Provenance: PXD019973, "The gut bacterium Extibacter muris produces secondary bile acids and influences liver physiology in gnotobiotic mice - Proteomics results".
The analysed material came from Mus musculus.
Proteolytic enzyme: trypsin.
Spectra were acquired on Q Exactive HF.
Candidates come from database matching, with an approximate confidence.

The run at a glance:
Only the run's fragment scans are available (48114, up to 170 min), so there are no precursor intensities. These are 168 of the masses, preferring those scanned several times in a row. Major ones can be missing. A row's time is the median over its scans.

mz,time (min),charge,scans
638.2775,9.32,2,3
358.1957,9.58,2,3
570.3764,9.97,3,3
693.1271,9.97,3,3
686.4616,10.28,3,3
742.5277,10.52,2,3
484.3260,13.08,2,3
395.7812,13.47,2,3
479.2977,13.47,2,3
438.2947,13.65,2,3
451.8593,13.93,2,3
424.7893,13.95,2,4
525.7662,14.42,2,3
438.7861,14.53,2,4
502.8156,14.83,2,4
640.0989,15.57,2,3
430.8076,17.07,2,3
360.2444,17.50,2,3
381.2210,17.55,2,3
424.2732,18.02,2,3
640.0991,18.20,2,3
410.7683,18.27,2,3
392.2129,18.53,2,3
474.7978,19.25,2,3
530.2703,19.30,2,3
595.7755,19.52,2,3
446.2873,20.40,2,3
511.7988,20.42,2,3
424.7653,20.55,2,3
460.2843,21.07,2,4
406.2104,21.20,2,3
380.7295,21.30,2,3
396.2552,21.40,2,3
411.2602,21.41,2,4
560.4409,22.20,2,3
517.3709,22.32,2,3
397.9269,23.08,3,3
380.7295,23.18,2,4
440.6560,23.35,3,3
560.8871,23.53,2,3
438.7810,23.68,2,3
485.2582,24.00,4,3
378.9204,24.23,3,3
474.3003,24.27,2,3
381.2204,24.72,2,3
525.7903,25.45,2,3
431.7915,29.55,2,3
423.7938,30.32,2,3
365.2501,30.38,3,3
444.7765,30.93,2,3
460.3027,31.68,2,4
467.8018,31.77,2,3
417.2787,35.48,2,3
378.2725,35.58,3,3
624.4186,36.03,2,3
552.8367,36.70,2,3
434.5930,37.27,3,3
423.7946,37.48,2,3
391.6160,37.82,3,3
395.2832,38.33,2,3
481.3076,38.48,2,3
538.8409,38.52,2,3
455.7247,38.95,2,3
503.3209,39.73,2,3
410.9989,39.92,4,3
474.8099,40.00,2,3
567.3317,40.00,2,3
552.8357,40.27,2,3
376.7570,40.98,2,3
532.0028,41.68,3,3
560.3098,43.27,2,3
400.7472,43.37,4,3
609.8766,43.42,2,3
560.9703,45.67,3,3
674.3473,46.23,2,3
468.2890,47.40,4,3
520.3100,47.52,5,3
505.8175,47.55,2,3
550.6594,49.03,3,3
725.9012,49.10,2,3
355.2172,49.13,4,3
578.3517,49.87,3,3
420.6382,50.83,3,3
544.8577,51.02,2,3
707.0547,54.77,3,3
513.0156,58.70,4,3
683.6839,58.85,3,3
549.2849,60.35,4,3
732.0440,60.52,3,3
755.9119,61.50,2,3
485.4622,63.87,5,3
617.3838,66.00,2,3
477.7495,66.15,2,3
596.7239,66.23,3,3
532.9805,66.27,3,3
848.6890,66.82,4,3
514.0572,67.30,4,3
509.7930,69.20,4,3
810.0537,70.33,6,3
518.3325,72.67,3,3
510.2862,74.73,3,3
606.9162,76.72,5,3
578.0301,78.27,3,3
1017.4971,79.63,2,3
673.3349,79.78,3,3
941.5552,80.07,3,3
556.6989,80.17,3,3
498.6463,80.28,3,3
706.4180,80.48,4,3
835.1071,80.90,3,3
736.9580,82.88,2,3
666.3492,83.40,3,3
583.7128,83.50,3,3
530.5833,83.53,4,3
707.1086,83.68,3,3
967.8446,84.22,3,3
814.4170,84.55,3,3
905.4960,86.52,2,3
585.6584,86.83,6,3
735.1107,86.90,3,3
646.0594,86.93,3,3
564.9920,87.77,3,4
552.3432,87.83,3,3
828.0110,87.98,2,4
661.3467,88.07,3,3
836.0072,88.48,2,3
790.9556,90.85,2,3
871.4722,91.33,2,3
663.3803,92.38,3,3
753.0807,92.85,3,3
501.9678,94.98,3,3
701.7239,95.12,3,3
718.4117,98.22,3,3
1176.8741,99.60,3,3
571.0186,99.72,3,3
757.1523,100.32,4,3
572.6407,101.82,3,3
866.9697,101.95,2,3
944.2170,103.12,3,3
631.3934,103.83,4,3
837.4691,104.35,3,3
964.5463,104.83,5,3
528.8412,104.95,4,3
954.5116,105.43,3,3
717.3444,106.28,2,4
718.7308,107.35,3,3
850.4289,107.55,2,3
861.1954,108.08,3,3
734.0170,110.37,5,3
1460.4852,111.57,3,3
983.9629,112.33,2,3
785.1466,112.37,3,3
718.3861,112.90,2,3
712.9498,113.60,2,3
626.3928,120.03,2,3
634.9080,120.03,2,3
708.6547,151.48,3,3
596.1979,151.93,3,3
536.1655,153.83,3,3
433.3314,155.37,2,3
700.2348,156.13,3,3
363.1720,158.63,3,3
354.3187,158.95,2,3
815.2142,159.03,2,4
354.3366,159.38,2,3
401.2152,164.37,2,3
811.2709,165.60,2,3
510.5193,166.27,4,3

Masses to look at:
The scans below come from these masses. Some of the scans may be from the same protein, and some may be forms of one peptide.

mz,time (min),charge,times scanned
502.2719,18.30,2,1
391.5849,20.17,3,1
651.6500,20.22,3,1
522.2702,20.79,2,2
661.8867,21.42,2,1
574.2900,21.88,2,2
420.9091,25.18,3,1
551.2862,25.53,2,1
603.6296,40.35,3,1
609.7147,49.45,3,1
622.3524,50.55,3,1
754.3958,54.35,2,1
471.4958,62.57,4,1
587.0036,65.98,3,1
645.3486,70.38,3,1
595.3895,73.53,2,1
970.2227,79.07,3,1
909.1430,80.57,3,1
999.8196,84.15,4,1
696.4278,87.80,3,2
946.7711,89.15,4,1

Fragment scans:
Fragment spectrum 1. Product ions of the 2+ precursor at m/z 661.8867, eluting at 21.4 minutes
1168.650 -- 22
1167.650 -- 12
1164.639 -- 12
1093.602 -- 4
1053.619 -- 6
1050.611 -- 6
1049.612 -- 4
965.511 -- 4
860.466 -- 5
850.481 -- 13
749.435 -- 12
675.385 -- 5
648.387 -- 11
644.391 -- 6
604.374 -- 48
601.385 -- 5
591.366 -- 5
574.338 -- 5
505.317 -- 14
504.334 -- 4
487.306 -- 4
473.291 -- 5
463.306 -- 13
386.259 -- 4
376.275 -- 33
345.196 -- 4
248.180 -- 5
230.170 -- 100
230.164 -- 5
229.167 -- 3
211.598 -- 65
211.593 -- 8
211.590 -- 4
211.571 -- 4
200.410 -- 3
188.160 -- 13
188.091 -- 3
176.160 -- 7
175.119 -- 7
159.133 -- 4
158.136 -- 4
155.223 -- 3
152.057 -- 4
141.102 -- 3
Sequence: DK(+229.16)TTGQSK(+229.16) [99%]
Protein: Eukaryotic translation initiation factor 3 subunit G (Eif3g, Q9Z1D1)
Ions assigned: y_1 (376.275), y_2 (463.306), y_3 (591.366), y_4 (648.387), y_5 (749.435), y_6 (850.481), y_7(2+) (604.374), b_2 (473.291), b_3 (574.338), b_4 (675.385), b_6 (860.466), whole tag (230.170)

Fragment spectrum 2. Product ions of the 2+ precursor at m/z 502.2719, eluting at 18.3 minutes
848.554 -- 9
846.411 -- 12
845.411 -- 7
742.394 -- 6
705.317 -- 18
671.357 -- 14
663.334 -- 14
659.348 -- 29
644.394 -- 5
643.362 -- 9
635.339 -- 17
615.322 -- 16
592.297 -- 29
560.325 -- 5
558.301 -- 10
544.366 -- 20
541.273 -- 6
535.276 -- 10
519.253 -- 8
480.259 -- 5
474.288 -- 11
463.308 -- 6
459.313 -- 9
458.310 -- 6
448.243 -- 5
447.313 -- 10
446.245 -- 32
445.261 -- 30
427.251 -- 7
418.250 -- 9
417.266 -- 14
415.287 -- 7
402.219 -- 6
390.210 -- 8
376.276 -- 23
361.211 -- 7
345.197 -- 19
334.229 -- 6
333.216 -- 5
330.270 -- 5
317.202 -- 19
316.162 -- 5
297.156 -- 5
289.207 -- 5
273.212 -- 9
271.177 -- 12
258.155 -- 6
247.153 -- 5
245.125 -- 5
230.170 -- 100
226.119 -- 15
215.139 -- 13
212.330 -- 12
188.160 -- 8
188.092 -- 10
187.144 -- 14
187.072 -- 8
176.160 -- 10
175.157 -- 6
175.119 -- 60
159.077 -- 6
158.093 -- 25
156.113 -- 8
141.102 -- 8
Sequence: (+229.16)-DTPQASR [75%]
Protein: Isoform Alpha of Nectin-2 (Nectin2, P32507-2) (or a close relative), if the peptide is right
Ions assigned: y_1 (175.119), y_5 (558.301), y_6 (659.348), b_1 (345.197), b_2 (446.245), b_4 (671.357), b_5 (742.394), y_1-NH3 (158.093), y_2-NH3 (245.125), y_3-NH3 (316.162), y_5-NH3 (541.273), a_1 (317.202), a_2 (418.250), a_4 (643.362), PQA internal (297.156), whole tag (230.170)

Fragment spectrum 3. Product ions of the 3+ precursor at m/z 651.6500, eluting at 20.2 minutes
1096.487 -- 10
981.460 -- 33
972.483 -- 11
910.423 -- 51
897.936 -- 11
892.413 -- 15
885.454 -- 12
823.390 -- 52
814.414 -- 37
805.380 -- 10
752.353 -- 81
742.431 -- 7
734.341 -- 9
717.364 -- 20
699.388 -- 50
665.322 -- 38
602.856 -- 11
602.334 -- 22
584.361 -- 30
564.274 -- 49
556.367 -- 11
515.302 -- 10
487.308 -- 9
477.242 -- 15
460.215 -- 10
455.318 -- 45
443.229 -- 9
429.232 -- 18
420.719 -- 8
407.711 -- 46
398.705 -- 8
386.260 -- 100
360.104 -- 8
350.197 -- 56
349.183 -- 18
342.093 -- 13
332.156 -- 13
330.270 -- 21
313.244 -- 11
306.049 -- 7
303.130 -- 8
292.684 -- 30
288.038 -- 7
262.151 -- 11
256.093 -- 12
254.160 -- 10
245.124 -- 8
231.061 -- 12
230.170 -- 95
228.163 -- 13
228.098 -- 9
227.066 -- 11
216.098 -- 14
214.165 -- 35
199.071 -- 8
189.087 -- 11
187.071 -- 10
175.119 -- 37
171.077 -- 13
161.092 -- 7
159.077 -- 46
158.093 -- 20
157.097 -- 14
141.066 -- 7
Sequence: SAPK(+229.16)EDDASASTSQSSR [99%]
Protein: Eukaryotic translation initiation factor 4B (Eif4b, Q8BGD9)
Ions assigned: y_1 (175.119), y_2 (262.151), y_3 (349.183), y_4 (477.242), y_5 (564.274), y_6 (665.322), y_7 (752.353), y_8 (823.390), y_9 (910.423), y_10 (981.460), y_11 (1096.487), y_15(2+) (897.936), b_2 (159.077), b_5 (742.431), b_6(2+) (429.232), b_7 (972.483), y_1-NH3 (158.093), y_2-NH3 (245.124), y_3-NH3 (332.156), y_4-NH3 (460.215), y_7-H2O (734.341), y_8-H2O (805.380), y_9-H2O (892.413), b_2-H2O (141.066), b_6-NH3(2+) (420.719), ST-CO internal (161.092), ST-H2O internal (171.077), DA internal (187.071), ST internal (189.087), SQ internal (216.098), DD internal (231.061), SQS internal (303.130), EDD-H2O internal (342.093), EDD internal (360.104), PK(+229.16) internal (455.318), K(+229.16)E internal (487.308), PK(+229.16)E internal (584.361), K(+229.16)ED internal (602.334), PK(+229.16)ED internal (699.388), K(+229.16)EDD internal (717.364), PK(+229.16)EDD internal (814.414), PK(+229.16)EDDA internal (885.454), whole tag (230.170)

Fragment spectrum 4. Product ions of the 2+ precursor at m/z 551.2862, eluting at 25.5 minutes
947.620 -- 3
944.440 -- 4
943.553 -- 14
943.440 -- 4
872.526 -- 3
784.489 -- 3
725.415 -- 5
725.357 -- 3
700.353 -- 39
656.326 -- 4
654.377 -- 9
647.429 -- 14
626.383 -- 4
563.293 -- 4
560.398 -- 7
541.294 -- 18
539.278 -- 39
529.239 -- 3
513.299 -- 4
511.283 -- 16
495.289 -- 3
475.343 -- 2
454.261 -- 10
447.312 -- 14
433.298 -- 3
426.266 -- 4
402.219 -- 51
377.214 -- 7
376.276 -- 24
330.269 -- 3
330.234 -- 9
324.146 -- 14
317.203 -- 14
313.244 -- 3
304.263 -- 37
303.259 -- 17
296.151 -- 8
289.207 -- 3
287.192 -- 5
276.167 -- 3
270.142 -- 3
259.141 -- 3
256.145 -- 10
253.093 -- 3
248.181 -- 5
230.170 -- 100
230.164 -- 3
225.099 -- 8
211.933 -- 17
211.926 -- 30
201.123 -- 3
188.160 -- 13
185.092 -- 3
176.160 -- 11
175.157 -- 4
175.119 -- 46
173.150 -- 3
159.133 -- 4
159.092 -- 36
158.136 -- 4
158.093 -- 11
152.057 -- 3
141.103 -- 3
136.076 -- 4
Sequence: (+229.16)-GDHWTTR [99%]
Protein: Eukaryotic translation initiation factor 3 subunit G (Eif3g, Q9Z1D1)
Ions assigned: y_1 (175.119), y_2 (276.167), y_3 (377.214), y_4 (563.293), y_5 (700.353), b_1 (287.192), b_2 (402.219), b_3 (539.278), b_4 (725.357), y_1-NH3 (158.093), y_2-NH3 (259.141), a_3 (511.283), imm. W (159.092), whole tag (230.170)

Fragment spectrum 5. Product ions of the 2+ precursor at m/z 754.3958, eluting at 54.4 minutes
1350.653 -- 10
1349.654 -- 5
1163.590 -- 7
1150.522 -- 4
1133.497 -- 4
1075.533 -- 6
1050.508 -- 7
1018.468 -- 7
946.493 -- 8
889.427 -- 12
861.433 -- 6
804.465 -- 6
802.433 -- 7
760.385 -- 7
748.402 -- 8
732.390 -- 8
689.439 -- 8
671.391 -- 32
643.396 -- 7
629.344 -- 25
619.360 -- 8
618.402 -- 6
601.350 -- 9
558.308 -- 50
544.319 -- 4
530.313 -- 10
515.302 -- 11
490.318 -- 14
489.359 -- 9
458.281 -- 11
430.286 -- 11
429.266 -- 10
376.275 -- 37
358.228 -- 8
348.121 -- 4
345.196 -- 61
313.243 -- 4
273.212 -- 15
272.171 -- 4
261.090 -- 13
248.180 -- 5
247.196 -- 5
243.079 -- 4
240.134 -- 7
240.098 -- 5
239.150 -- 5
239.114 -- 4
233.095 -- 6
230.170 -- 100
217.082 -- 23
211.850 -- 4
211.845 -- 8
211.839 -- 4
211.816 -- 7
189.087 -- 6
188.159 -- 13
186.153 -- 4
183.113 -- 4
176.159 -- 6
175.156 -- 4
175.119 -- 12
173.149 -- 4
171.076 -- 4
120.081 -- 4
Sequence: (+229.16)-DLGNMEENK(+229.16) [99%]
Protein: CD166 antigen (Alcam, Q61490)
Ions assigned: y_1 (376.275), y_2 (490.318), y_3 (619.360), y_4 (748.402), y_7 (1050.508), y_8 (1163.590), b_1 (345.196), b_2 (458.281), b_3 (515.302), b_4 (629.344), b_5 (760.385), b_6 (889.427), b_7 (1018.468), y_3-H2O (601.350), y_5-H2O (861.433), a_2 (430.286), a_5 (732.390), whole tag (230.170)

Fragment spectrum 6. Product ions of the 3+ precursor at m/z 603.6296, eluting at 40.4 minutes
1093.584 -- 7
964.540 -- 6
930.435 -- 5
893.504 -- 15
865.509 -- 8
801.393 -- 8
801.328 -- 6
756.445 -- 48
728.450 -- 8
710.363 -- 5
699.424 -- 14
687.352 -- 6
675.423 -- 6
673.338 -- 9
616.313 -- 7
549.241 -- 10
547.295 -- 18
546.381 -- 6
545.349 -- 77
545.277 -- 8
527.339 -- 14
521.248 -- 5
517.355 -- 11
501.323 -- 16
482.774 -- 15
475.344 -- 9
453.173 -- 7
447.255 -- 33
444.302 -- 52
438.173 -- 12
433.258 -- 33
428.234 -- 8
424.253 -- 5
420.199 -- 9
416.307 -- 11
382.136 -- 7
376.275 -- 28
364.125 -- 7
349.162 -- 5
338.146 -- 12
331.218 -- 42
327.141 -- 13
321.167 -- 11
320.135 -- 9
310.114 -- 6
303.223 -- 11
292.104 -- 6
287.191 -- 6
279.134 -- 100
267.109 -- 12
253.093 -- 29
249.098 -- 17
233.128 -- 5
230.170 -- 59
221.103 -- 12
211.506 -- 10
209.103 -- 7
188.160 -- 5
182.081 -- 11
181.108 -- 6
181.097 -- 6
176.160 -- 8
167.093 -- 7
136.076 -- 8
Sequence: (+229.16)-TLTPGGHAEHDGQPY [99%]
Protein: Cysteine-rich protein 2 (Crip2, Q9DCT8)
Ions assigned: y_1 (182.081), y_2 (279.134), b_1 (331.218), b_2 (444.302), b_3 (545.349), b_5 (699.424), b_6 (756.445), b_7 (893.504), b_7(2+) (447.255), b_8 (964.540), b_8(2+) (482.774), b_9 (1093.584), b_9(2+) (547.295), b_11(2+) (673.338), b_3-H2O (527.339), a_1 (303.223), a_2 (416.307), a_3 (517.355), a_6 (728.450), a_7 (865.509), HA-CO internal (181.108), HA internal (209.103), EH-H2O internal (249.098), HD internal (253.093), EH internal (267.109), HDG internal (310.114), HAE-H2O internal (320.135), HAE internal (338.146), PGGH internal (349.162), EHD-H2O internal (364.125), EHD internal (382.136), PGGHA internal (420.199), HDGQ internal (438.173), AEHD internal (453.173), PGGHAE internal (549.241), imm. Y (136.076), whole tag (230.170)

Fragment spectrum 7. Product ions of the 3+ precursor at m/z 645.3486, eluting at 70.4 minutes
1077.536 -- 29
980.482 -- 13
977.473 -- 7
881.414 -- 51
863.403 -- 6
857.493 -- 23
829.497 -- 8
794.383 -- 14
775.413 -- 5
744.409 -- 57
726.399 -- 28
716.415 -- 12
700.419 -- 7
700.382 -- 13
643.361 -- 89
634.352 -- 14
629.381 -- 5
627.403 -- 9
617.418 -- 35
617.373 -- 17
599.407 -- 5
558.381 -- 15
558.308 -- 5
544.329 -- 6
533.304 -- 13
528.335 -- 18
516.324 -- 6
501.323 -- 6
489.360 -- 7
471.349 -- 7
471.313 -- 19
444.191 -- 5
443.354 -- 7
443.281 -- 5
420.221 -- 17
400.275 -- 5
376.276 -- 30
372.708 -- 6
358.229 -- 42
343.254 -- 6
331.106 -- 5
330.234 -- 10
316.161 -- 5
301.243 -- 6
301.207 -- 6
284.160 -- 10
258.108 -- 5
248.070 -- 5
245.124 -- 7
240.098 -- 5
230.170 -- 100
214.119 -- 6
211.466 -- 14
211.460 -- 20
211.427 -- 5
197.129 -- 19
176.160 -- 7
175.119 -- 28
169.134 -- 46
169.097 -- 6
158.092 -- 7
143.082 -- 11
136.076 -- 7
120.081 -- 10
Sequence: (+229.16)-QIGDTLPVSC(+57.02)TISASR [99%]
Protein: CD166 antigen (Alcam, Q61490)
Ions assigned: y_1 (175.119), y_4 (420.221), y_5 (533.304), y_6 (634.352), y_7 (794.383), y_8 (881.414), y_9 (980.482), y_10 (1077.536), b_1 (358.229), b_2 (471.313), b_3 (528.335), b_4 (643.361), b_5 (744.409), b_6 (857.493), y_1-NH3 (158.092), y_2-NH3 (245.124), y_3-NH3 (316.161), y_8-H2O (863.403), b_5-H2O (726.399), a_1 (330.234), a_5 (716.415), a_6 (829.497), PV-CO internal (169.134), PV internal (197.129), SC(+57.02) internal (248.070), PVS internal (284.160), PVSC(+57.02) internal (444.191), whole tag (230.170)

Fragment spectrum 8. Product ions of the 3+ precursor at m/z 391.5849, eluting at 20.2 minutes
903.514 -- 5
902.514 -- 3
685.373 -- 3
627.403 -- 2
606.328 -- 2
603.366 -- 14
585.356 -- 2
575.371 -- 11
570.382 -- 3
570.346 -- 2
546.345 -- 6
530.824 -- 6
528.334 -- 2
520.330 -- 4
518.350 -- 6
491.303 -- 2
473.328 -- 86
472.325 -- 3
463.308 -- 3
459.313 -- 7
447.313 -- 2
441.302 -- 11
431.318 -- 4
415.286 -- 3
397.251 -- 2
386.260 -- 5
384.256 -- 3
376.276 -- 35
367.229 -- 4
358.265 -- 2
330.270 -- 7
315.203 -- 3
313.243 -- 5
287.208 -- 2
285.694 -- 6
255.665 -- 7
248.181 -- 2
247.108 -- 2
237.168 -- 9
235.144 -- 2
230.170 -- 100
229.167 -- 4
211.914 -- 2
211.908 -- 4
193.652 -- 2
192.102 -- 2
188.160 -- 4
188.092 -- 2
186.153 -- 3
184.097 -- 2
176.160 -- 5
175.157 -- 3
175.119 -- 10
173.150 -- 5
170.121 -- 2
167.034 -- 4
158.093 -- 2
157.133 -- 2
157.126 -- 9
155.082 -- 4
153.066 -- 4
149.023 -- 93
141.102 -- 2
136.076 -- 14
Sequence: K(+229.16)TSGPPK(+229.16) [65%] or (+229.16)-KTSGPPK(+229.16) [5%]
Too few site-determining ions to place the modification firmly.
Protein: Cysteine-rich protein 2 (Crip2, Q9DCT8), if the peptide is right
Ions assigned, assuming the first: y_1 (376.276), y_2 (473.328), y_2(2+) (237.168), y_3 (570.382), y_3(2+) (285.694), y_4 (627.403), b_2 (459.313), b_3 (546.345), b_4 (603.366), y_1-H2O (358.265), b_2-H2O (441.302), b_3-H2O (528.334), b_4-H2O (585.356), a_1 (330.270), a_2 (431.318), a_3 (518.350), a_4 (575.371), whole tag (230.170)

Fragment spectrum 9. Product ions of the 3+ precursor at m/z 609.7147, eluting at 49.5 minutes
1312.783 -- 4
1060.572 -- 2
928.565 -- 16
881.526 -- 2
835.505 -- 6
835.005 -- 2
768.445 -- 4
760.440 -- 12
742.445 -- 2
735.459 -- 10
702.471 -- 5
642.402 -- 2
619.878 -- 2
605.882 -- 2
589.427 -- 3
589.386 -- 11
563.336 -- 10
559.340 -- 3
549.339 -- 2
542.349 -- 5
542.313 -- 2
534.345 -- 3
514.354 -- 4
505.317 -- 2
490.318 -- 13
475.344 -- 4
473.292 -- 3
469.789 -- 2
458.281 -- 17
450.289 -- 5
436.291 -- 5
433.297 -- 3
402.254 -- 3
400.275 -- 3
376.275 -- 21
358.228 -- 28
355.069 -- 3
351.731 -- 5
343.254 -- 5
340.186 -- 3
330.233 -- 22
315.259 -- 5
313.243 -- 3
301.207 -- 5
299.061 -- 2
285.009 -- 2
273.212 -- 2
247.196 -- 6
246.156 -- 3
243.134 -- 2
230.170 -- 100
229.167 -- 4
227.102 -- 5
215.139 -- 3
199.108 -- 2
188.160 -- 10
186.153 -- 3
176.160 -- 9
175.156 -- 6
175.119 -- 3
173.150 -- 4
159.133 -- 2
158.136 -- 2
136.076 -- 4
Sequence: (+229.16)-QPSK(+229.16)PEIVNK(+229.16) [99%]
Protein: CD166 antigen (Alcam, Q61490)
Ions assigned: y_1 (376.275), y_2 (490.318), y_3 (589.386), y_4 (702.471), y_6 (928.565), y_9(2+) (735.459), b_1 (358.228), b_3 (542.313), b_4(2+) (450.289), b_6(2+) (563.336), b_7(2+) (619.878), y_2-NH3 (473.292), a_1 (330.233), PEI internal (340.186), PSK(+229.16) internal (542.349), PSK(+229.16)PE internal (768.445), PSK(+229.16)PEI internal (881.526), whole tag (230.170)

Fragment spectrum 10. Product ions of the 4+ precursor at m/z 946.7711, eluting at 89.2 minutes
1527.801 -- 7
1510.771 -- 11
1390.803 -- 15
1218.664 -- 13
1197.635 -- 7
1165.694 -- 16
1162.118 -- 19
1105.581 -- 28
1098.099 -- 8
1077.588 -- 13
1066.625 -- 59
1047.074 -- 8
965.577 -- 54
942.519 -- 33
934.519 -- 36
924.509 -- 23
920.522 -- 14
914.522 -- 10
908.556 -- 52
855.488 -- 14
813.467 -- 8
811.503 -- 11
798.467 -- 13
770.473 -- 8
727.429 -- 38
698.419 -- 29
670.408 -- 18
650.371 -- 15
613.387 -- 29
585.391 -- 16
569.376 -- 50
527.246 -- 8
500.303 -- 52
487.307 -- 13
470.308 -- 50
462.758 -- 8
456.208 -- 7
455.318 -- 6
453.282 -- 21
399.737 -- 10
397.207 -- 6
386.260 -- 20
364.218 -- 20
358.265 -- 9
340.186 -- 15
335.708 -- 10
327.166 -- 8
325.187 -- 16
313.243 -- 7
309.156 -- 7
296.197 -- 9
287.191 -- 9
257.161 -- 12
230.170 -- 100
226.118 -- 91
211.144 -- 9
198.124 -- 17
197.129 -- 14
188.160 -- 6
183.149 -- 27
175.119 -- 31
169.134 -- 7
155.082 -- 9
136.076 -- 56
Sequence: (+229.16)-GVNIGGAGSYIYEK(+229.16)PQTEAPQVTGPIEVPVVR [99%]
Protein: Cysteine-rich protein 2 (Crip2, Q9DCT8)
Ions assigned: y_1 (175.119), y_4 (470.308), y_5 (569.376), y_6 (698.419), y_7 (811.503), y_8 (908.556), y_9 (965.577), y_10 (1066.625), y_11 (1165.694), y_13 (1390.803), b_1 (287.191), b_2 (386.260), b_3 (500.303), b_4 (613.387), b_5 (670.408), b_6 (727.429), b_7 (798.467), b_8 (855.488), b_9 (942.519), b_10 (1105.581), b_11 (1218.664), b_13 (1510.771), b_14(2+) (934.519), b_16(2+) (1047.074), b_18(2+) (1162.118), b_19(2+) (1197.635), y_2-NH3 (257.161), y_4-NH3 (453.282), b_9-H2O (924.509), a_2 (358.265), a_4 (585.391), a_7 (770.473), a_9 (914.522), a_10 (1077.588), GP internal (155.082), VP-CO internal (169.134), PI-CO internal (183.149), VP internal (197.129), PQ-CO internal (198.124), PI internal (211.144), PQ internal (226.118), VPV internal (296.197), PQT-H2O internal (309.156), PQV internal (325.187), PQT internal (327.166), PIE internal (340.186), GPIE internal (397.207), K(+229.16)P internal (455.318), PQTE internal (456.208), EK(+229.16) internal (487.307), SYIY internal (527.246), YEK(+229.16) internal (650.371), imm. Y (136.076), whole tag (230.170)

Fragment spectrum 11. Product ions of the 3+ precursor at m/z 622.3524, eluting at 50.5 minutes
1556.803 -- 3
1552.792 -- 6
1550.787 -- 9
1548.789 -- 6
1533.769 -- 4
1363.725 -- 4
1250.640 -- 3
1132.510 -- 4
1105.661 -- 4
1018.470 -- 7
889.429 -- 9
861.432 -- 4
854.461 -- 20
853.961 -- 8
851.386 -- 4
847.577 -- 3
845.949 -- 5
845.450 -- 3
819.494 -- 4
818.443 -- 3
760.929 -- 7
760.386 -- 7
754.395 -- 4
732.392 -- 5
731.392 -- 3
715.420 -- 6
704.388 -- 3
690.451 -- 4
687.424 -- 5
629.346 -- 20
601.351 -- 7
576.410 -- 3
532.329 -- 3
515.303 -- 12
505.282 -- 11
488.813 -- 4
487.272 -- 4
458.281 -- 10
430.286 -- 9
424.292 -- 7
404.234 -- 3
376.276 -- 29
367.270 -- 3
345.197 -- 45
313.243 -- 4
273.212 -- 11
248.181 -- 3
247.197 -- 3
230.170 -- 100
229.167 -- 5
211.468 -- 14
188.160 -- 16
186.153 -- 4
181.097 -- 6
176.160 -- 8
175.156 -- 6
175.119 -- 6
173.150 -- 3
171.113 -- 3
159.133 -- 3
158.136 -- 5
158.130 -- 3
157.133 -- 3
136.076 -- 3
Compared with scan 5, this peptide measures about 357.26 Da heavier. Recurring here: scan 5's b_1, b_2, b_3, b_4, b_5, b_6, b_7 and y_1. Shifted by that mass: that scan's y_2 to 847.577 (y_3 here), y_4 to 1105.661 (y_5 here).
Sequence: (+229.16)-DLGNMEENK(+229.16)K(+229.16) [99%]
Protein: CD166 antigen (Alcam, Q61490)
Ions assigned: y_1 (376.276), y_2(2+) (367.270), y_3 (847.577), y_3(2+) (424.292), y_4(2+) (488.813), y_5 (1105.661), y_8(2+) (704.388), y_9(2+) (760.929), b_1 (345.197), b_2 (458.281), b_3 (515.303), b_4 (629.346), b_5 (760.386), b_6 (889.429), b_7 (1018.470), b_8 (1132.510), a_2 (430.286), a_4 (601.351), a_5 (732.392), a_6 (861.432), whole tag (230.170)

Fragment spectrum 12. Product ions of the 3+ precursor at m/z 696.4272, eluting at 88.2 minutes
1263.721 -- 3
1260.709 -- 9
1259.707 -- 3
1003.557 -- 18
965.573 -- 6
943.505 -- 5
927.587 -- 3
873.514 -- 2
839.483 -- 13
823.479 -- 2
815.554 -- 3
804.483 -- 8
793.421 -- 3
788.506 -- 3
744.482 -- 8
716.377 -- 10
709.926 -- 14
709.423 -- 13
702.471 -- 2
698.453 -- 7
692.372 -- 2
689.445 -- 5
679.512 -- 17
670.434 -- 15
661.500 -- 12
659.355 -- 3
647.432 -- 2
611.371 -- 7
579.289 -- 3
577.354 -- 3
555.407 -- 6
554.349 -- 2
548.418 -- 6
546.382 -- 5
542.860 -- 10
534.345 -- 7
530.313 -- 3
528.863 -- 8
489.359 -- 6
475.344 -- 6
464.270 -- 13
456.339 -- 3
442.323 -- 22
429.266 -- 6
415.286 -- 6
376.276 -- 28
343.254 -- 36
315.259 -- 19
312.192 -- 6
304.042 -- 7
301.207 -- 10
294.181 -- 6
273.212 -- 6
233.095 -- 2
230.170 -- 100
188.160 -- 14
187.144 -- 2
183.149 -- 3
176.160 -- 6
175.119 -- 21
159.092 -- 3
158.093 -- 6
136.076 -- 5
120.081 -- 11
Sequence: (+229.16)-LVIN(+0.98)GK(+229.16)PITIFQER [99%]
Protein: Glyceraldehyde-3-phosphate dehydrogenase (Gapdh, P16858)
Ions assigned: y_1 (175.119), y_4 (579.289), y_5 (692.372), y_6 (793.421), y_8 (1003.557), y_10(2+) (709.423), y_12(2+) (823.479), b_1 (343.254), b_2 (442.323), b_3 (555.407), b_4 (670.434), b_6(2+) (542.860), b_9(2+) (698.453), y_1-NH3 (158.093), b_6-NH3(2+) (534.345), b_9-H2O(2+) (689.445), a_1 (315.259), PIT-H2O internal (294.181), PIT internal (312.192), N(+0.98)GK(+229.16) internal (530.313), imm. F (120.081), whole tag (230.170), y_10(2+) 13C (709.926)

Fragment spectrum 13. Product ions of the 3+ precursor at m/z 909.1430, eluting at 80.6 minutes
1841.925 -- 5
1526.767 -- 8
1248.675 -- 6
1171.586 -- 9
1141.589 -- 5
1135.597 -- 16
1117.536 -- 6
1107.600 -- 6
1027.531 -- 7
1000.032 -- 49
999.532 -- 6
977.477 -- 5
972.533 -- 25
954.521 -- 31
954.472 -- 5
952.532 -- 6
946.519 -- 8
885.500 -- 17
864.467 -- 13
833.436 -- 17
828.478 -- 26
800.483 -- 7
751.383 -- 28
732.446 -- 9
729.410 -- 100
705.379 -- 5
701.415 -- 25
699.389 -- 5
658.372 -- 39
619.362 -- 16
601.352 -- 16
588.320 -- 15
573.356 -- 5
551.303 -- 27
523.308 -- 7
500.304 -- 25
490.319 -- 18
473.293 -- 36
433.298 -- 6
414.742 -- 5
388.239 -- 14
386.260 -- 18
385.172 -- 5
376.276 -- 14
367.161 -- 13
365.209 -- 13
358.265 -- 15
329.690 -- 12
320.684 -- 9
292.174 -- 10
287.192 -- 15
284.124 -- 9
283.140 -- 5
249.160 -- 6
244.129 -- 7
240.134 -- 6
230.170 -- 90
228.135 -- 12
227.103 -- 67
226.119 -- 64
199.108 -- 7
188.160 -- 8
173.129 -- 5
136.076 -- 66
Sequence: (+229.16)-GVNTGAVGSYIYDK(+229.16)DPEGTVQP [99%]
Protein: Cysteine-rich protein 2 (Crip2, Q9DCT8)
Ions assigned: y_2 (244.129), b_1 (287.192), b_2 (386.260), b_3 (500.304), b_4 (601.352), b_5 (658.372), b_6 (729.410), b_7 (828.478), b_8 (885.500), b_9 (972.533), b_10 (1135.597), b_11 (1248.675), b_13 (1526.767), b_15(2+) (1000.032), b_18(2+) (1141.589), y_2-H2O (226.119), y_2-NH3 (227.103), b_9-H2O (954.521), a_2 (358.265), a_4 (573.356), a_6 (701.415), a_7 (800.483), a_10 (1107.600), VQ internal (228.135), PEG internal (284.124), PEGT internal (385.172), DK(+229.16) internal (473.293), DK(+229.16)D internal (588.320), K(+229.16)DPE internal (699.389), YDK(+229.16)D internal (751.383), imm. Y (136.076), whole tag (230.170)

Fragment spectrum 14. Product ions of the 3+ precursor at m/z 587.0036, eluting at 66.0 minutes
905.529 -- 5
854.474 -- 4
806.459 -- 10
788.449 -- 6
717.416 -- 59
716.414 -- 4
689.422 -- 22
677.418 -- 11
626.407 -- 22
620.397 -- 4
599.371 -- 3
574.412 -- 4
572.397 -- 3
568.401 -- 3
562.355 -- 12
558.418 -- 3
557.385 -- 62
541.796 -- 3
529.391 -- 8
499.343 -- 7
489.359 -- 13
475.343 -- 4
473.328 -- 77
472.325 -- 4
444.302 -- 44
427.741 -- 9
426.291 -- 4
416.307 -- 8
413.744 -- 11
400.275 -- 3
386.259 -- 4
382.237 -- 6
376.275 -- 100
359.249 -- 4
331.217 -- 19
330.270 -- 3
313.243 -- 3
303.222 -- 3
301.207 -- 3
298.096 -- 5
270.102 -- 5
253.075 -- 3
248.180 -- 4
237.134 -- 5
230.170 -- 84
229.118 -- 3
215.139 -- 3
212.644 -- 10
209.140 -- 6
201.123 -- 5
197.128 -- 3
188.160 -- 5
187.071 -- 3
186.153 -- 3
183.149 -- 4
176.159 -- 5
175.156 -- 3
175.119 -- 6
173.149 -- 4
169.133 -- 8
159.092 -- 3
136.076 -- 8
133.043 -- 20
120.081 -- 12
Sequence: (+229.16)-TIIC(+57.02)HVEGFPK(+229.16) [99%]
Protein: CD166 antigen (Alcam, Q61490)
Ions assigned: y_1 (376.275), y_2 (473.328), y_3 (620.397), y_4 (677.418), y_5 (806.459), y_6 (905.529), b_1 (331.217), b_2 (444.302), b_3 (557.385), b_4 (717.416), b_5 (854.474), b_5(2+) (427.741), b_7(2+) (541.796), y_1-NH3 (359.249), y_5-H2O (788.449), b_2-H2O (426.291), a_1 (303.222), a_2 (416.307), a_3 (529.391), a_4 (689.422), EG internal (187.071), VE-CO internal (201.123), HV-CO internal (209.140), VE internal (229.118), HV internal (237.134), C(+57.02)H-CO internal (270.102), C(+57.02)H internal (298.096), imm. F (120.081), imm. C(cam) (133.043), whole tag (230.170)

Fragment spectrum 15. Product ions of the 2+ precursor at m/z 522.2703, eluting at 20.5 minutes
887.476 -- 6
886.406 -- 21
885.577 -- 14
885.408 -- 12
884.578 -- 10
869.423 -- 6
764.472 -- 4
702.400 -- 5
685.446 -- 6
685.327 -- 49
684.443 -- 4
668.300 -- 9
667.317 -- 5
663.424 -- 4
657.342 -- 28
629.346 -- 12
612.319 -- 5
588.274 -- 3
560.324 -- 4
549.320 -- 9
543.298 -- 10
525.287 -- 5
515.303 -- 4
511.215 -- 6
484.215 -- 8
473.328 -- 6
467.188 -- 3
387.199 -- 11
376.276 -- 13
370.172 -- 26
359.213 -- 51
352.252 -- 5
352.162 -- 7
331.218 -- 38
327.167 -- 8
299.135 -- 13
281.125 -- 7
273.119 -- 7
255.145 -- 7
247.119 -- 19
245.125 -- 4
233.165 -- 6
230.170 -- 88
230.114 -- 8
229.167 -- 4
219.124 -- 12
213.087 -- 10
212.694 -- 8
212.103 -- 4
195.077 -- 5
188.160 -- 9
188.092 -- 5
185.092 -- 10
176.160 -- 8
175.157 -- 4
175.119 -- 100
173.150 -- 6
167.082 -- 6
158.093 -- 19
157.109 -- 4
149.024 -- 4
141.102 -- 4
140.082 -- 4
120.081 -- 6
Sequence: (+229.16)-EPSNPDR [99%]
Protein: Eukaryotic translation initiation factor 4B (Eif4b, Q8BGD9)
Ions assigned: y_1 (175.119), y_3 (387.199), y_5 (588.274), y_6 (685.327), b_1 (359.213), b_3 (543.298), b_4 (657.342), b_6 (869.423), y_1-H2O (157.109), y_1-NH3 (158.093), y_2-NH3 (273.119), y_3-NH3 (370.172), y_4-NH3 (484.215), y_6-H2O (667.317), y_6-NH3 (668.300), b_3-H2O (525.287), a_1 (331.218), a_3 (515.303), a_4 (629.346), PS-H2O internal (167.082), PS internal (185.092), NP internal (212.103), PD internal (213.087), PSN-H2O internal (281.125), PSN internal (299.135), PSNPD internal (511.215), whole tag (230.170)

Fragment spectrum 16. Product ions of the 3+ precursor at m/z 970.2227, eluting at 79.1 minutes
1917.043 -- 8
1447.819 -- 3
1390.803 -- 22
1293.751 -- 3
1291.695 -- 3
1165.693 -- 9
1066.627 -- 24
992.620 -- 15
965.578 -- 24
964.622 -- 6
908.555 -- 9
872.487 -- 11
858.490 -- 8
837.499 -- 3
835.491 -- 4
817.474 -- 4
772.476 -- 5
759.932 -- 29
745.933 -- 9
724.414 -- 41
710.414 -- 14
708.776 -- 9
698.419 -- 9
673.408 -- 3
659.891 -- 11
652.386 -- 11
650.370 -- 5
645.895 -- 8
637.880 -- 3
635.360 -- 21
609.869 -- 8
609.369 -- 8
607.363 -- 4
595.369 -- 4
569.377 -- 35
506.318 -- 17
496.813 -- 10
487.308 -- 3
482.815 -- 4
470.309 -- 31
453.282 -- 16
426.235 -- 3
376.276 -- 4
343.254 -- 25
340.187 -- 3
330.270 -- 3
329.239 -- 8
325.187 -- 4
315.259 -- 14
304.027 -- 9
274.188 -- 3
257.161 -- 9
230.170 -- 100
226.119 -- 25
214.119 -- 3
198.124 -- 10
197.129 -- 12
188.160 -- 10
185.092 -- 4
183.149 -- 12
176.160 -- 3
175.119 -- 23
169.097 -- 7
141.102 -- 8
Relative to scan 10, the neutral mass is about 875.41 Da lighter. Shared peaks include that scan's y_4, y_5, y_6, y_8, y_9, y_10, y_11 and y_13. Shifted by that mass, divided by the ion's charge: scan 10's b_11 to 343.254 (b_1 here), b_13 to 635.360 (b_3 here), b_14(2+) to 496.813 (b_4(2+) here), b_16(2+) to 609.369 (b_6(2+) here), b_18(2+) to 724.414 (b_8(2+) here).
Sequence: (+229.16)-IYEK(+229.16)PQTEAPQVTGPIEVPVVR [99%]
Protein: Cysteine-rich protein 2 (Crip2, Q9DCT8)
Ions assigned: y_1 (175.119), y_2 (274.188), y_4 (470.309), y_5 (569.377), y_6 (698.419), y_8 (908.555), y_9 (965.578), y_10 (1066.627), y_11 (1165.693), y_12 (1293.751), y_13 (1390.803), y_18 (1917.043), b_1 (343.254), b_2 (506.318), b_3 (635.360), b_4 (992.620), b_4(2+) (496.813), b_6(2+) (609.369), b_7(2+) (659.891), b_8 (1447.819), b_8(2+) (724.414), b_9(2+) (759.932), b_11(2+) (872.487), y_2-NH3 (257.161), y_4-NH3 (453.282), a_1 (315.259), a_3 (607.363), a_4 (964.622), AP-CO internal (141.102), AP internal (169.097), VP internal (197.129), PQ-CO internal (198.124), PQ internal (226.119), PQV internal (325.187), PIE internal (340.187), PQVT internal (426.235), EK(+229.16) internal (487.308), YEK(+229.16) internal (650.370), whole tag (230.170), b_6(2+) 13C (609.869)

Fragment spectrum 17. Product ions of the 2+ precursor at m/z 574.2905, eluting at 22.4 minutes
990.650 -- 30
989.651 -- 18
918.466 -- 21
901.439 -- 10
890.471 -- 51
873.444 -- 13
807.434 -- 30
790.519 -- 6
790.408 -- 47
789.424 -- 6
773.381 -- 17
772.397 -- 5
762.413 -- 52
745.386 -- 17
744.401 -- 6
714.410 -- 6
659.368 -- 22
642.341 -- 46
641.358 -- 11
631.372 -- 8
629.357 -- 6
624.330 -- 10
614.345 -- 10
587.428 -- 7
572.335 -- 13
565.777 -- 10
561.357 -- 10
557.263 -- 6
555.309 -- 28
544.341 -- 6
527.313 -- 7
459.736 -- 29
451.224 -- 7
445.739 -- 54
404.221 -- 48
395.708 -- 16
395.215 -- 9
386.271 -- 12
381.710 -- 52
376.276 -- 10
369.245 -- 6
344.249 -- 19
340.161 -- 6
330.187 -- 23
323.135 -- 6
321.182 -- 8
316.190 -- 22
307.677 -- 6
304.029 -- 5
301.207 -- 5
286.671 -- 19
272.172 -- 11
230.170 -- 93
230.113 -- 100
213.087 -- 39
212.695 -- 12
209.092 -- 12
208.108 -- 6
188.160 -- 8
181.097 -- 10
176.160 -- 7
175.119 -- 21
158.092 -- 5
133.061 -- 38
Sequence: (+229.16)-RGESMQPN [99%]
Protein: Eukaryotic translation initiation factor 3 subunit G (Eif3g, Q9Z1D1)
Ions assigned: y_1 (133.061), y_2 (230.113), b_1 (386.271), b_3 (572.335), b_4 (659.368), b_4(2+) (330.187), b_5 (790.408), b_5(2+) (395.708), b_6 (918.466), b_6(2+) (459.736), y_2-NH3 (213.087), y_3-H2O (340.161), b_3-NH3 (555.309), b_4-H2O (641.358), b_4-NH3 (642.341), b_4-H2O(2+) (321.182), b_5-H2O (772.397), b_5-NH3 (773.381), b_6-NH3 (901.439), b_6-NH3(2+) (451.224), a_3 (544.341), a_4 (631.372), a_5 (762.413), a_6 (890.471), precursor-NH3(2+) (565.777), whole tag (230.170)

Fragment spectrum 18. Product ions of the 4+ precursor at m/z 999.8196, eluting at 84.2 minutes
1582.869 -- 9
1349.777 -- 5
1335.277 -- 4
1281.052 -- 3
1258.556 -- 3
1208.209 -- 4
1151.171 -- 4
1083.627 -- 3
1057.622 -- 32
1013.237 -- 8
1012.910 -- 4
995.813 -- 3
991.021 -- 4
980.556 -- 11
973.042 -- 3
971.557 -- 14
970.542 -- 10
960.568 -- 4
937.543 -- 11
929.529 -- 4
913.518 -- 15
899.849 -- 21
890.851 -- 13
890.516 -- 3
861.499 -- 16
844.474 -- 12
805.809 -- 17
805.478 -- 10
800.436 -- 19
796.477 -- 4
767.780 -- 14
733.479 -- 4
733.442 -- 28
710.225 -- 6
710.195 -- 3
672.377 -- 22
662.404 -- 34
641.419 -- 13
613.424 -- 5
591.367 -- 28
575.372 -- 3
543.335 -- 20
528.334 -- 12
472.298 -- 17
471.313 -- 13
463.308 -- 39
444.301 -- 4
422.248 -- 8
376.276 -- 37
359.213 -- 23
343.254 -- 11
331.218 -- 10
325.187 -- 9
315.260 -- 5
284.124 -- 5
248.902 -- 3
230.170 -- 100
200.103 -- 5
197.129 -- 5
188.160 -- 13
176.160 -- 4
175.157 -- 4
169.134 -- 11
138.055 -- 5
Sequence: (+229.16)-ELAEQLGLSTGEK(+229.16)EK(+229.16)LPGELEPVQAAQSK(+229.16) [99%]
Protein: Eukaryotic translation initiation factor 3 subunit G (Eif3g, Q9Z1D1)
Ions assigned: y_1 (376.276), y_2 (463.308), y_3 (591.367), y_4 (662.404), y_5 (733.442), y_6 (861.499), y_7 (960.568), y_8 (1057.622), y_13 (1582.869), b_1 (359.213), b_2 (472.298), b_3 (543.335), b_4 (672.377), b_5 (800.436), b_6 (913.518), b_7 (970.542), b_8 (1083.627), b_15(2+) (1151.171), b_15(3+) (767.780), b_16(3+) (805.478), b_19(3+) (899.849), b_20(3+) (937.543), b_21(3+) (980.556), b_22(3+) (1012.910), y_6-NH3 (844.474), y_6-H2O(2+) (422.248), a_1 (331.218), a_2 (444.301), PV-CO internal (169.134), PV internal (197.129), QA internal (200.103), PGE internal (284.124), PVQ internal (325.187), whole tag (230.170), b_16(3+) 13C (805.809), b_22(3+) 13C (1013.237)

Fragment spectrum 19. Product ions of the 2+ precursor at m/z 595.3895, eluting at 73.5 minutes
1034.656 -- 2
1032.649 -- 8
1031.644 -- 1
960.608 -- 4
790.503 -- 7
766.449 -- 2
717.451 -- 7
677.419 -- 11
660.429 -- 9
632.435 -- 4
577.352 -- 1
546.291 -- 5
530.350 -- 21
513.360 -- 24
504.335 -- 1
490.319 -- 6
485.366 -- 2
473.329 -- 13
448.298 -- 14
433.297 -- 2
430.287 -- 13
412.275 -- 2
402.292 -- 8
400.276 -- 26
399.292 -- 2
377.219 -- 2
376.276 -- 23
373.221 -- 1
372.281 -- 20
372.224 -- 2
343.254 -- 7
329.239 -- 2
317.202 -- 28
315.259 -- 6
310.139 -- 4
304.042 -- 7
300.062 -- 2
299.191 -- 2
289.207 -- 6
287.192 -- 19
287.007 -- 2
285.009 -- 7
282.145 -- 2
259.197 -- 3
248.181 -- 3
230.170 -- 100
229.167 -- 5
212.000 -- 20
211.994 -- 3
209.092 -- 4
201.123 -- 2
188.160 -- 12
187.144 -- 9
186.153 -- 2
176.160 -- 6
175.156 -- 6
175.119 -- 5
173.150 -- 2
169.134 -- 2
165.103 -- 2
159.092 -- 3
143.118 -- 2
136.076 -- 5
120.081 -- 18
Sequence: (+229.16)-GILFGPK(+229.16) [99%]
Protein: Cysteine-rich protein 2 (Crip2, Q9DCT8)
Ions assigned: y_1 (376.276), y_2 (473.329), y_3 (530.350), y_4 (677.419), y_5 (790.503), b_1 (287.192), b_2 (400.276), b_3 (513.360), b_4 (660.429), b_5 (717.451), a_1 (259.197), a_2 (372.281), a_3 (485.366), a_4 (632.435), imm. F (120.081), whole tag (230.170)

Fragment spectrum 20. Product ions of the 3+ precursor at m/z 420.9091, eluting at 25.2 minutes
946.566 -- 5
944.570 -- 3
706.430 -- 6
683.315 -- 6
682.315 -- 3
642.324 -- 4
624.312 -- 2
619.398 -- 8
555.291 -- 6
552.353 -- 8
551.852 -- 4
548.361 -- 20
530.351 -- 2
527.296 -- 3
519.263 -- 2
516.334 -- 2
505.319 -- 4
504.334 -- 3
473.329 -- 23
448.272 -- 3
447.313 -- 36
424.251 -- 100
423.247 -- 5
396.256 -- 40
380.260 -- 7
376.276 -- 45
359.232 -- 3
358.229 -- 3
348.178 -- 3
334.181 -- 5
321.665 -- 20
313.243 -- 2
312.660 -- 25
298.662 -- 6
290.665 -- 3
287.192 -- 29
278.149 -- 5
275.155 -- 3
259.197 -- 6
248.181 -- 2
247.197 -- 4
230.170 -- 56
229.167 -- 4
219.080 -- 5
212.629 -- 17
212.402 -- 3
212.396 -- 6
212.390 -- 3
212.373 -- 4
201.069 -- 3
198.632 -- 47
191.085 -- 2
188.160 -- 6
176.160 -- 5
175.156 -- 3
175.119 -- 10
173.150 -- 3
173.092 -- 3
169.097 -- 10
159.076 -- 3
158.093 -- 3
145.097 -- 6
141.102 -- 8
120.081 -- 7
Sequence: (+229.16)-GHMSATAK(+229.16) [99%]
Protein: Retinol-binding protein 4 (Rbp4, Q00724)
Ions assigned: y_1 (376.276), y_2 (447.313), y_3 (548.361), y_4 (619.398), y_5 (706.430), b_1 (287.192), b_2 (424.251), b_2(2+) (212.629), b_3 (555.291), b_3(2+) (278.149), b_4 (642.324), b_4(2+) (321.665), y_3-H2O (530.351), b_4-H2O (624.312), b_4-H2O(2+) (312.660), b_5-H2O(2+) (348.178), a_1 (259.197), a_2 (396.256), a_3 (527.296), AT-CO internal (145.097), SA internal (159.076), AT internal (173.092), MS-CO internal (191.085), MS-H2O internal (201.069), MS internal (219.080), whole tag (230.170)

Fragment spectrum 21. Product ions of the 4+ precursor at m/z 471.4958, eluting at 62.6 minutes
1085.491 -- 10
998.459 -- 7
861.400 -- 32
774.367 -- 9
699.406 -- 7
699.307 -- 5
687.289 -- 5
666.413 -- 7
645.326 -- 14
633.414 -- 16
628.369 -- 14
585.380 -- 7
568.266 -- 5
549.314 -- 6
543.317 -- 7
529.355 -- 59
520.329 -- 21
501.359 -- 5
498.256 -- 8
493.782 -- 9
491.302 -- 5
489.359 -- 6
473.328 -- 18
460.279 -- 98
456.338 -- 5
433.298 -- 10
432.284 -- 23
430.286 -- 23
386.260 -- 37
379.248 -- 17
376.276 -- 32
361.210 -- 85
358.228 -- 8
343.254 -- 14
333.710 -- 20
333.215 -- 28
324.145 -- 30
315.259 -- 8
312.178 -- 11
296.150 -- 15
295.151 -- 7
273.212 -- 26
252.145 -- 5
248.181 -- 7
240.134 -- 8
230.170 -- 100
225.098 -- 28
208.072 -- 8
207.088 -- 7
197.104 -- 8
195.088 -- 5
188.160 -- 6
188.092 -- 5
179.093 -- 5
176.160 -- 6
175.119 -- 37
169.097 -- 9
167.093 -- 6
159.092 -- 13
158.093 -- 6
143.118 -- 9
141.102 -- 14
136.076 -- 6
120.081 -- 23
Sequence: (+229.16)-MVPAAVSHSEFWHR [99%]
Protein: BSD domain-containing protein 1 (Bsdc1, Q80Y55)
Ions assigned: y_1 (175.119), y_2 (312.178), y_3 (498.256), y_4 (645.326), y_5 (774.367), y_6 (861.400), y_7 (998.459), y_8 (1085.491), b_1 (361.210), b_2 (460.279), b_4 (628.369), b_5 (699.406), y_1-NH3 (158.093), y_2-NH3 (295.151), a_1 (333.215), a_2 (432.284), PAA internal (240.134), imm. F (120.081), imm. W (159.092), whole tag (230.170)

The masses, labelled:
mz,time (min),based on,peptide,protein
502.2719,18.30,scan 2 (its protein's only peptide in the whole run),(+229.16)-DTPQASR (uncertain),"Nectin2 (or a close relative), if the peptide is right (rests on one peptide)"
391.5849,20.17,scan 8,K(+229.16)TSGPPK(+229.16) (uncertain),"Crip2, if the peptide is right"
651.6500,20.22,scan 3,SAPK(+229.16)EDDASASTSQSSR,Eif4b
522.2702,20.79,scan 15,(+229.16)-EPSNPDR,Eif4b
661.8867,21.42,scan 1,DK(+229.16)TTGQSK(+229.16),Eif3g
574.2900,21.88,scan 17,(+229.16)-RGESMQPN,Eif3g
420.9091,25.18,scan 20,(+229.16)-GHMSATAK(+229.16),Rbp4
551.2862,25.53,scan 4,(+229.16)-GDHWTTR,Eif3g
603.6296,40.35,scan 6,(+229.16)-TLTPGGHAEHDGQPY,Crip2
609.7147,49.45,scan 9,(+229.16)-QPSK(+229.16)PEIVNK(+229.16),Alcam
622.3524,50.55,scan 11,(+229.16)-DLGNMEENK(+229.16)K(+229.16),Alcam
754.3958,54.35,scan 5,(+229.16)-DLGNMEENK(+229.16),Alcam
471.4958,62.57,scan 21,(+229.16)-MVPAAVSHSEFWHR,Bsdc1
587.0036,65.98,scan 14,(+229.16)-TIIC(+57.02)HVEGFPK(+229.16),Alcam
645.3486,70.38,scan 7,(+229.16)-QIGDTLPVSC(+57.02)TISASR,Alcam
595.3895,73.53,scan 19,(+229.16)-GILFGPK(+229.16),Crip2
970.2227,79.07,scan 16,(+229.16)-IYEK(+229.16)PQTEAPQVTGPIEVPVVR,Crip2
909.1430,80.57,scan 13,(+229.16)-GVNTGAVGSYIYDK(+229.16)DPEGTVQP,Crip2
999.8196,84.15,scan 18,(+229.16)-ELAEQLGLSTGEK(+229.16)EK(+229.16)LPGELEPVQAAQSK(+229.16),Eif3g
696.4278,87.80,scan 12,(+229.16)-LVIN(+0.98)GK(+229.16)PITIFQER,Gapdh
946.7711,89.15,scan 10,(+229.16)-GVNIGGAGSYIYEK(+229.16)PQTEAPQVTGPIEVPVVR,Crip2

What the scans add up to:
- Scans 1, 4, 17 and 18: 4 peptides of Eukaryotic translation initiation factor 3 subunit G (Eif3g, Q9Z1D1). These scans cover residues 162-168, 181-209, 225-232 and 273-280 of its 320 residues.
- Scans 3 and 15: 2 peptides of Eukaryotic translation initiation factor 4B (Eif4b, Q8BGD9). These scans cover residues 129-135 and 340-356 of its 611 residues.
- Scans 5, 7, 9, 11 and 14: 5 peptides of CD166 antigen (Alcam, Q61490). These scans cover residues 133-142, 345-360, 432-442 and 564-573 of its 583 residues.
- Scans 6, 10, 13, 16 and 19: 5 peptides of Cysteine-rich protein 2 (Crip2, Q9DCT8). These scans cover residues 66-97, 159-173 and 180-208 of its 208 residues. Scan 8 may belong here too.